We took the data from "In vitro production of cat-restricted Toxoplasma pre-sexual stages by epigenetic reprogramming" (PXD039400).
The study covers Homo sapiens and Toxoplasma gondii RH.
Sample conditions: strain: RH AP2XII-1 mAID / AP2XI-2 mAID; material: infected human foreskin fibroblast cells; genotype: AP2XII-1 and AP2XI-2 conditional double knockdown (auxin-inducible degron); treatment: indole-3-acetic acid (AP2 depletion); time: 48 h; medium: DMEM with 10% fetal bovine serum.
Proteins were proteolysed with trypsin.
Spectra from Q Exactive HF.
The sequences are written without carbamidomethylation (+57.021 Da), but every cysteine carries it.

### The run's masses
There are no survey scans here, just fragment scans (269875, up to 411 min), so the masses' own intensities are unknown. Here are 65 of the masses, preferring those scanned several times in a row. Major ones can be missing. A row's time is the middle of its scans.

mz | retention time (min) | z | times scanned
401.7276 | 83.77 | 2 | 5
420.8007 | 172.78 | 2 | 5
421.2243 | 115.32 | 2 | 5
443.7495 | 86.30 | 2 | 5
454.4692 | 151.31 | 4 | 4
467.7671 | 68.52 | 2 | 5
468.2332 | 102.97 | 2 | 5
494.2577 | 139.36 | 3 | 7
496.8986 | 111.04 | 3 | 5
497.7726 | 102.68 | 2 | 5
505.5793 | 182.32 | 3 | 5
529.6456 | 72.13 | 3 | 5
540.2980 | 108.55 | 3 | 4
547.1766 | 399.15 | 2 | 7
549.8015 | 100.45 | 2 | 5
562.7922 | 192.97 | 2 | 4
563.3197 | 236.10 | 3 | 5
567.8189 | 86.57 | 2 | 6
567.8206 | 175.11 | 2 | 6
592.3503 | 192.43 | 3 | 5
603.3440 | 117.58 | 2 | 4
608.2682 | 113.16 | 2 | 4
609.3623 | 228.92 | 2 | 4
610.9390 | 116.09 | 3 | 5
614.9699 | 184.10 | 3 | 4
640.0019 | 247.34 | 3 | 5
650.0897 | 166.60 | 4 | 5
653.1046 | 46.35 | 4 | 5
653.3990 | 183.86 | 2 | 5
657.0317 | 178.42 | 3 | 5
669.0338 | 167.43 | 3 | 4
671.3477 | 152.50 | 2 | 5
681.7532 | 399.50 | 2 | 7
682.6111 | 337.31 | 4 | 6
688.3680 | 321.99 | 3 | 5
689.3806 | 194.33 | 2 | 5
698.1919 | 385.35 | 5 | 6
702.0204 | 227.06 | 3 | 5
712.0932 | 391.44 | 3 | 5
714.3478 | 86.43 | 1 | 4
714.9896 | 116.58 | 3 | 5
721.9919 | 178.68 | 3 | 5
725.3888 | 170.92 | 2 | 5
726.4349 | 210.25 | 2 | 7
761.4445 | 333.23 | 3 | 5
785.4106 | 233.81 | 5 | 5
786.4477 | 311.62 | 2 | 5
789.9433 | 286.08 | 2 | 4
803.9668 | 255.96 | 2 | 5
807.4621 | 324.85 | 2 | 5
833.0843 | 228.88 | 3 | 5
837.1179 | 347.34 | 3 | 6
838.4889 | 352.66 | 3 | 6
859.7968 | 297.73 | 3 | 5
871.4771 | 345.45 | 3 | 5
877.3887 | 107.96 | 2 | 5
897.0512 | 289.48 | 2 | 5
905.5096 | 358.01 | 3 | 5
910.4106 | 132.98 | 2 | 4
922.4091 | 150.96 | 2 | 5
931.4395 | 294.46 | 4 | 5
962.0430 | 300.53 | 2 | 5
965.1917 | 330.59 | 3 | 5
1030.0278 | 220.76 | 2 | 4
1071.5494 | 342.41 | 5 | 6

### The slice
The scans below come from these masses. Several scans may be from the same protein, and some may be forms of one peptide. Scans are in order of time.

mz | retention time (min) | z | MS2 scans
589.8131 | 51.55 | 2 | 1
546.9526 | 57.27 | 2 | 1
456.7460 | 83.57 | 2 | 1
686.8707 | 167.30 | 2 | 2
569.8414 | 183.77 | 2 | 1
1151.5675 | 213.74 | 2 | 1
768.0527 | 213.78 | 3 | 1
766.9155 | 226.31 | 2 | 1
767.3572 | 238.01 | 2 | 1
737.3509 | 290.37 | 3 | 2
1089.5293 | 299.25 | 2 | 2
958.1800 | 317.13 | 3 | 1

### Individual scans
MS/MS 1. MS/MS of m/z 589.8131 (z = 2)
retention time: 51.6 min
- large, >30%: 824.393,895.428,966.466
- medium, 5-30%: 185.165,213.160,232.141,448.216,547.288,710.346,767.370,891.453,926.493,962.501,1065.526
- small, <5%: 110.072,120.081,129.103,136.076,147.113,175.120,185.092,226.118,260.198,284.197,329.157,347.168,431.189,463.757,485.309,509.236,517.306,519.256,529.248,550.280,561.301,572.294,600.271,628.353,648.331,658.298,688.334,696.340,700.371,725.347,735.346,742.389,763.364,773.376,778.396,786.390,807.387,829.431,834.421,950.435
Top hit: IVAAGGYVTN(+0.98)GR
Assignment confidence: 98%
Ion assignments: y10 (966.466); y8 (824.393); y9 (895.428); y2 (232.141); y7 (767.370); y11 (1065.526); y4 (448.216); a2 (185.165); y5 (547.288); y6 (710.346); b2 (213.160); y3 (347.168); b3 (284.197); y1 (175.120); imm(Y) (136.076); y3-H2O (329.157); y4-NH3 (431.189)

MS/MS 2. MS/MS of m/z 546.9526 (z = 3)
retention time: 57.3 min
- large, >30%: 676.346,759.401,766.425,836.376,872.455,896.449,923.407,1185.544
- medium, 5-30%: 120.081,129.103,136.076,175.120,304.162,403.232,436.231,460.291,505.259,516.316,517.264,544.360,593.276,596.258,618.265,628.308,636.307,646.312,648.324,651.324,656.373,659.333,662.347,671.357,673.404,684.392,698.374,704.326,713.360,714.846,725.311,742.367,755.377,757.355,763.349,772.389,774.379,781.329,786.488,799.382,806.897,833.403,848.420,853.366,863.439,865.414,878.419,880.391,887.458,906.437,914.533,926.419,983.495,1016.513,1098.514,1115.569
Top hit: HGQICEQLEQLKR
Assignment confidence: 90%
Ion assignments: y6 (786.488); y5 (673.404); b7 (853.366); y5-NH3 (656.373); y1 (175.120); b4 (436.231); y4 (544.360); b5 (596.258); b6 (725.311)

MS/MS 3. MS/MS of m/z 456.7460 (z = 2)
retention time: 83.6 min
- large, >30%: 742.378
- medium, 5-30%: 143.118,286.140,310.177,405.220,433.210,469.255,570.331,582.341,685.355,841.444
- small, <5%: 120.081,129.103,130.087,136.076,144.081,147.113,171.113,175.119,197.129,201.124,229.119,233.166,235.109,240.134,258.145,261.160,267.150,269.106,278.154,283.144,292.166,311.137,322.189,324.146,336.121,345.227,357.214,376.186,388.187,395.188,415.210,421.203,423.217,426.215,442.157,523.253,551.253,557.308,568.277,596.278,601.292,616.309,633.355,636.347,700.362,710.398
Top hit: AVGDLFYK
Assignment confidence: 99%
Ion assignments: y6 (742.378); y2 (310.177); y4 (570.331); internal-GDL (286.140); a2 (143.118); internal-GDLF (433.210); y7 (841.444); y5 (685.355); imm(F) (120.081); internal-DL-CO (201.124); y1 (147.113); y1-H2O (129.103); b2 (171.113); internal-DL (229.119); imm(Y) (136.076); y1-NH3 (130.087); y2-H2O (292.166); internal-LF (261.160); internal-LF-CO (233.166); internal-DLF (376.186)

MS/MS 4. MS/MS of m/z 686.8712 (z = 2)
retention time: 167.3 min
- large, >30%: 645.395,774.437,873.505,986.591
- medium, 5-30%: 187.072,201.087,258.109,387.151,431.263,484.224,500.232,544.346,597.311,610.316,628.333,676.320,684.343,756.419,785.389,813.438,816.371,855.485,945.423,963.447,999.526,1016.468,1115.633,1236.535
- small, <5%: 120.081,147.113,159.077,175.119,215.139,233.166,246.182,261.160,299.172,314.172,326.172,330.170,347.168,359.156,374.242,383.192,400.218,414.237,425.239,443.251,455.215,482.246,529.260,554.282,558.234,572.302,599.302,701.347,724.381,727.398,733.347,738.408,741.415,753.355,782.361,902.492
Top hit: DAAELVETLGQVK
Assignment confidence: 99%
Ion assignments: y8 (873.505); y7 (774.437); y9 (986.591); y6 (645.395); y4 (431.263); y10 (1115.633); y7-H2O (756.419); b4 (387.151); b3 (258.109); y5 (544.346); b2 (187.072); b5 (500.232); internal-AE (201.087); internal-AEL (314.172); a2 (159.077); y2 (246.182); internal-TLGQ (400.218); y3 (374.242); internal-LGQ (299.172); y4-NH3 (414.237); internal-LVET (443.251); a4 (359.156); internal-TL (215.139); y1 (147.113); b6 (599.302)

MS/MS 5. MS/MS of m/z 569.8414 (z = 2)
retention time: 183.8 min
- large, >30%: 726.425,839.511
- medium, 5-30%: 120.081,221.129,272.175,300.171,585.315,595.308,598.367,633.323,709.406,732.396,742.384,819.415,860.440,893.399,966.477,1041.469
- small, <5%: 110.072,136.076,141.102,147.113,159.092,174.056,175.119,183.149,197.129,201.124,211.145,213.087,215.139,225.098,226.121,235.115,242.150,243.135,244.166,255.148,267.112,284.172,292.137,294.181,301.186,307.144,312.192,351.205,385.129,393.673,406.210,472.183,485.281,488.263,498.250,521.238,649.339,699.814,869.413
Top hit: LWIQLNVPR
Assignment confidence: 99%
Ion assignments: y7 (839.511); y6 (726.425); y5 (598.367); y2 (272.175); b2 (300.171); y6-NH3 (709.406); y4 (485.281); y1 (175.119); y2-NH3 (255.148); internal-IQ (242.150); internal-VP (197.129); imm(W) (159.092)

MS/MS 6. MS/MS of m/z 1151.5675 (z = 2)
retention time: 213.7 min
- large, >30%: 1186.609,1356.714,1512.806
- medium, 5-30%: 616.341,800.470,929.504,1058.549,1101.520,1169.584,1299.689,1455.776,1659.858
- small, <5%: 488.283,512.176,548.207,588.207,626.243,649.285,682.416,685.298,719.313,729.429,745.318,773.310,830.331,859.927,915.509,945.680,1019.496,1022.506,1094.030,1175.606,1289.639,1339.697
Top hit: IEDGNNFGVGIQEEAIQELAR
Assignment confidence: 99%
Ion assignments: y12 (1356.714); y14 (1512.806); y10 (1186.609); y15 (1659.858); y13 (1455.776); y9 (1058.549); y11 (1299.689); y10-NH3 (1169.584); y8 (929.504); y7 (800.470); y5 (616.341); y12-NH3 (1339.697); b6-NH3 (626.243); b7-NH3 (773.310); y4 (488.283); y6 (729.429); b8-NH3 (830.331)

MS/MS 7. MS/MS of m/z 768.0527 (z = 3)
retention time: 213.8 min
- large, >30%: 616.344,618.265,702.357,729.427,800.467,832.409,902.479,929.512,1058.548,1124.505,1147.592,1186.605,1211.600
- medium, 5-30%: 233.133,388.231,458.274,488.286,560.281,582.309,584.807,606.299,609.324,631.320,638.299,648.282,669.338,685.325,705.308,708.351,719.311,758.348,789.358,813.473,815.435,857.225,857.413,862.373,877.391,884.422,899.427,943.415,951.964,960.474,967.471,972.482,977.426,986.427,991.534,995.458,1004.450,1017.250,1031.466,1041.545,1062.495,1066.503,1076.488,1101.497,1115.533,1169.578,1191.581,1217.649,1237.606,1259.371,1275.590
The same neutral mass as scan 6, at another charge and at about the same time. The peaks in common include that scan's y4, y5, y6, y7, y8, y9 and y10.
Top hit: IEDGNNFGVGIQEEAIQELAR
Assignment confidence: 90%
Ion assignments: y9 (1058.548); y8 (929.512); y10 (1186.605); y7 (800.467); y6 (729.427); y5 (616.344); y10-NH3 (1169.578); y10-H2O 2+ (584.807); y4 (488.286); b10-NH3 (986.427)

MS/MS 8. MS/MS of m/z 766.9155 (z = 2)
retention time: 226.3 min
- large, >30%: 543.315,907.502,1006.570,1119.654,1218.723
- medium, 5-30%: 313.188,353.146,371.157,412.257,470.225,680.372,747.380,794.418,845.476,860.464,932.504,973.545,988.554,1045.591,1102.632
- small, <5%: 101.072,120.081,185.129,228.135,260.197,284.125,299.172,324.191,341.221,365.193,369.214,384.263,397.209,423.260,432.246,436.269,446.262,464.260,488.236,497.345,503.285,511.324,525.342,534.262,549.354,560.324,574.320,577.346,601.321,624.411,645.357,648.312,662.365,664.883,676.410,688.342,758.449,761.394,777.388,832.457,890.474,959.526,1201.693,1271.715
Top hit: (+42.01)-ASTSVLSSLAAAGLDK
Assignment confidence: 90%
Ion assignments: y11 (1045.591); y10 (932.504); b5-H2O (470.225); b4-H2O (371.157); y9 (845.476); y7 (645.357); y6 (574.320); y5 (503.285); y4 (432.246); b3-H2O (284.125); b6 (601.321); b5 (488.236); y8 (758.449)

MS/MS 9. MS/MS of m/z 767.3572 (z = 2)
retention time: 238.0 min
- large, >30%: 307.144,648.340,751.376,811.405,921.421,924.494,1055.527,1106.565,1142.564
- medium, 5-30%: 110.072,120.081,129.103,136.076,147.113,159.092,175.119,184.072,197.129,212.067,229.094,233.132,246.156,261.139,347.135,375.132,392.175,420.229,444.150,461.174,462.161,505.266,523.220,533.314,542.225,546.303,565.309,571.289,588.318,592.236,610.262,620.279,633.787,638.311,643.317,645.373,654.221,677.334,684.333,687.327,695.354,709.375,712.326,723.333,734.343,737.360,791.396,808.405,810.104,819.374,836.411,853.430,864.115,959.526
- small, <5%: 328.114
Top hit: NNYSMLYDLLCK
Assignment confidence: 99%
Ion assignments: y9 (1142.564); y6 (811.405); y7 (924.494); y8 (1055.527); y5 (648.340); y2 (307.144); y4 (533.314); b2 (229.094); y3 (420.229); imm(Y) (136.076); b3-NH3 (375.132); b2-NH3 (212.067); internal-LYDL (505.266); y1-H2O (129.103); b4-NH3 (462.161); y1 (147.113)

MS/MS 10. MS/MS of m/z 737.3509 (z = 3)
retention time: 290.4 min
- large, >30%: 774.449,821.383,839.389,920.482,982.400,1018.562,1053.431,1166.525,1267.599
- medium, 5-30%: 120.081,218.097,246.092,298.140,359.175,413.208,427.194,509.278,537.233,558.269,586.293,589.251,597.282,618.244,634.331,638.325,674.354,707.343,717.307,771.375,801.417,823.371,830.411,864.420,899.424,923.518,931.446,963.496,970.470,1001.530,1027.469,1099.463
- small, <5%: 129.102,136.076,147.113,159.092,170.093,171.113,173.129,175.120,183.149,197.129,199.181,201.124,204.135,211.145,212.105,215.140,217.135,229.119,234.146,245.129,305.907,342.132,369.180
Top hit: ITPEDEFVIIACDGIW(+31.99)DGK
Assignment confidence: 85%
Ion assignments: y8 (982.400); y9 (1053.431); y10 (1166.525); y6 (707.343); b8 (931.446); internal-PEDEF (618.244); imm(F) (120.081); y4 (537.233); y1 (147.113); b2 (215.140); y1-H2O (129.102); internal-PED (342.132); b2-H2O (197.129); imm(W) (159.092); y2 (204.135)

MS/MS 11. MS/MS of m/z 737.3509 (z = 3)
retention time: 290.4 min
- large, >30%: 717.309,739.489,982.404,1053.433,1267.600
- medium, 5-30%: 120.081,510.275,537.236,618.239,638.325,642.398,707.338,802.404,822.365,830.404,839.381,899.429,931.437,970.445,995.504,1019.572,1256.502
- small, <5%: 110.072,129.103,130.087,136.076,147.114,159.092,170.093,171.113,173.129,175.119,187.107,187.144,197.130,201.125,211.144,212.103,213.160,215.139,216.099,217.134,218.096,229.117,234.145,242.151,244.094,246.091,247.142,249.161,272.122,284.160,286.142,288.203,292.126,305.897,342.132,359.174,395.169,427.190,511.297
Top hit: ITPEDEFVIIACDGIW(+31.99)DGK
Assignment confidence: 40%
Ion assignments: y9 (1053.433); y8 (982.404); internal-PEDEFV (717.309); y7 (822.365); y6 (707.338); b8 (931.437); y4 (537.236); internal-PEDEF (618.239); imm(F) (120.081); internal-PED (342.132); b2 (215.139); a2 (187.144); y1-H2O (129.103); y1 (147.114); internal-DGI (286.142); b2-H2O (197.130); imm(W) (159.092); y1-NH3 (130.087); y2-NH3 (187.107)

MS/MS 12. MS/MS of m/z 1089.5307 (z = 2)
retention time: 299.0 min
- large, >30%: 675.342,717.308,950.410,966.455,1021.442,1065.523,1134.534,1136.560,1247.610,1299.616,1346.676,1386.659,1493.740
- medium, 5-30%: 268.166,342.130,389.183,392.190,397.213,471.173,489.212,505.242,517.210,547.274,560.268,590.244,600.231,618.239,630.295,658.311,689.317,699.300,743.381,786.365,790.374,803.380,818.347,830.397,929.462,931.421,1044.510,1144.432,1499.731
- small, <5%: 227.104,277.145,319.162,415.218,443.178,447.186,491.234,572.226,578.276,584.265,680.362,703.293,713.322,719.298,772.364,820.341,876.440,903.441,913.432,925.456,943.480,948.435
Relative to scan 10, this peptide measures about 31.98 Da lighter. Moved by the same mass: scan 10's y4 to 505.242, y8 to 950.410, y9 to 1021.442, y10 to 1134.534.
Top hit: ITPEDEFVIIACDGIWDGK
Assignment confidence: 99%
Ion assignments: y11 (1247.610); y10 (1134.534); y9 (1021.442); y12 (1346.676); y6 (675.342); internal-PEDEFV (717.308); y13 (1493.740); y8 (950.410); internal-PEDEF (618.239); y4 (505.242); internal-PEDE (471.173); internal-PED (342.130); y14-NH3 2+ (803.380); y7 (790.374); internal-TPED (443.178); y3 (319.162); b8-H2O (913.432); internal-PE (227.104); y7-H2O (772.364)
Probably co-isolated: VSVLDYLSYAVYQQGDLDK/2 at m/z 1088.54, with y5 (547.274); y8 (966.455); y9 (1065.523); y10 (1136.560); y11 (1299.616); y12 (1386.659); y13 (1499.731)

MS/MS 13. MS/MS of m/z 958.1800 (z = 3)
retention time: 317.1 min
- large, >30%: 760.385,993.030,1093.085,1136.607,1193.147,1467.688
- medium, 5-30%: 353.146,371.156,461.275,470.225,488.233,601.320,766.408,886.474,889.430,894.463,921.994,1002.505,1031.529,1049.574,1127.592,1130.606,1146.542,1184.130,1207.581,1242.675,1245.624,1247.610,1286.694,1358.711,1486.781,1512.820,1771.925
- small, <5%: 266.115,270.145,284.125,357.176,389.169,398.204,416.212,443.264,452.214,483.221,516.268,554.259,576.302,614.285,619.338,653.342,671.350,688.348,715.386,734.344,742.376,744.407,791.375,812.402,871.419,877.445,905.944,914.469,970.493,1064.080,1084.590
Compared with scan 8, the neutral mass is about 1339.70 Da heavier. The peaks in common include that scan's b5 and b6. Shifted by that mass: that scan's y4 to 1771.925 (y16 here).
Top hit: (+42.01)-ASTSVLSSLAAAGLDKLDKLEPSDQSVK
Assignment confidence: 99%
Ion assignments: y22 2+ (1136.607); y23 2+ (1193.147); y7 (760.385); y21 2+ (1093.085); y19 2+ (993.030); b5-H2O (470.225); y10 (1130.606); y20 2+ (1049.574); y11 (1245.624); b4-H2O (371.156); y12 (1358.711); y16 (1771.925); y23-H2O 2+ (1184.130); y9 (1002.505); y17 2+ (921.994); y8 (889.430); y16 2+ (886.474); y22-H2O 2+ (1127.592); b6 (601.320); y24 2+ (1242.675); b5 (488.233); y4 (461.275); y21-NH3 2+ (1084.590); b3-H2O (284.125); y8-H2O (871.419); y5 (576.302); b4 (389.169); internal-AGLD (357.176); b7 (688.348); y4-H2O (443.264); y7-H2O (742.376); y12-NH3 2+ (671.350)
Probably co-isolated: EGSGIGAIDSNLDWSHNFTNMLGYTDHQFTELTR/4 at m/z 957.44, with y5 (619.338); y6 (766.408); y7 (894.463); y8 (1031.529); y12 (1467.688)

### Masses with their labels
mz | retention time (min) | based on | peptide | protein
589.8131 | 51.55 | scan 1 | IVAAGGYVTN(+0.98)GR | protein-serine/threonine phosphatase (B9Q4R2)
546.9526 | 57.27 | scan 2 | HGQICEQLEQLKR | Proteasome activator subunit, putative (B6KHU2)
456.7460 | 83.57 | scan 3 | AVGDLFYK | protein-serine/threonine phosphatase (B9Q4R2)
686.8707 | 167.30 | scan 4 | DAAELVETLGQVK | Proteasome activator subunit, putative (B6KHU2)
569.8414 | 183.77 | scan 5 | LWIQLNVPR | Proteasome activator subunit, putative (B6KHU2)
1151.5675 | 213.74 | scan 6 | IEDGNNFGVGIQEEAIQELAR | Proteasome activator subunit, putative (B6KHU2)
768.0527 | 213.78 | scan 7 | IEDGNNFGVGIQEEAIQELAR | Proteasome activator subunit, putative (B6KHU2)
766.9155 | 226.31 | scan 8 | (+42.01)-ASTSVLSSLAAAGLDK | Proteasome activator subunit, putative (B6KHU2)
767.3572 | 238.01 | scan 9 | NNYSMLYDLLCK | Proteasome activator subunit, putative (B6KHU2)
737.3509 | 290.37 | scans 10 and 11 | ITPEDEFVIIACDGIW(+31.99)DGK | protein-serine/threonine phosphatase (B9Q4R2)
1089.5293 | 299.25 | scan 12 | ITPEDEFVIIACDGIWDGK | protein-serine/threonine phosphatase (B9Q4R2)
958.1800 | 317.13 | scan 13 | (+42.01)-ASTSVLSSLAAAGLDKLDKLEPSDQSVK | Proteasome activator subunit, putative (B6KHU2)

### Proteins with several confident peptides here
- Scans 1, 3, 10 and 12: 3 peptides of protein-serine/threonine phosphatase (BN1205_023300, B9Q4R2, Toxoplasma gondii). These scans cover residues 380-391, 401-408 and 431-449 of its 547 residues. Scan 11 may belong here too.
- Scans 2, 4, 5, 6, 7, 8, 9 and 13: 7 peptides of Proteasome activator subunit, putative (BN1205_000590, B6KHU2, Toxoplasma gondii). These scans cover residues 2-29, 125-180 and 239-250 of its 269 residues.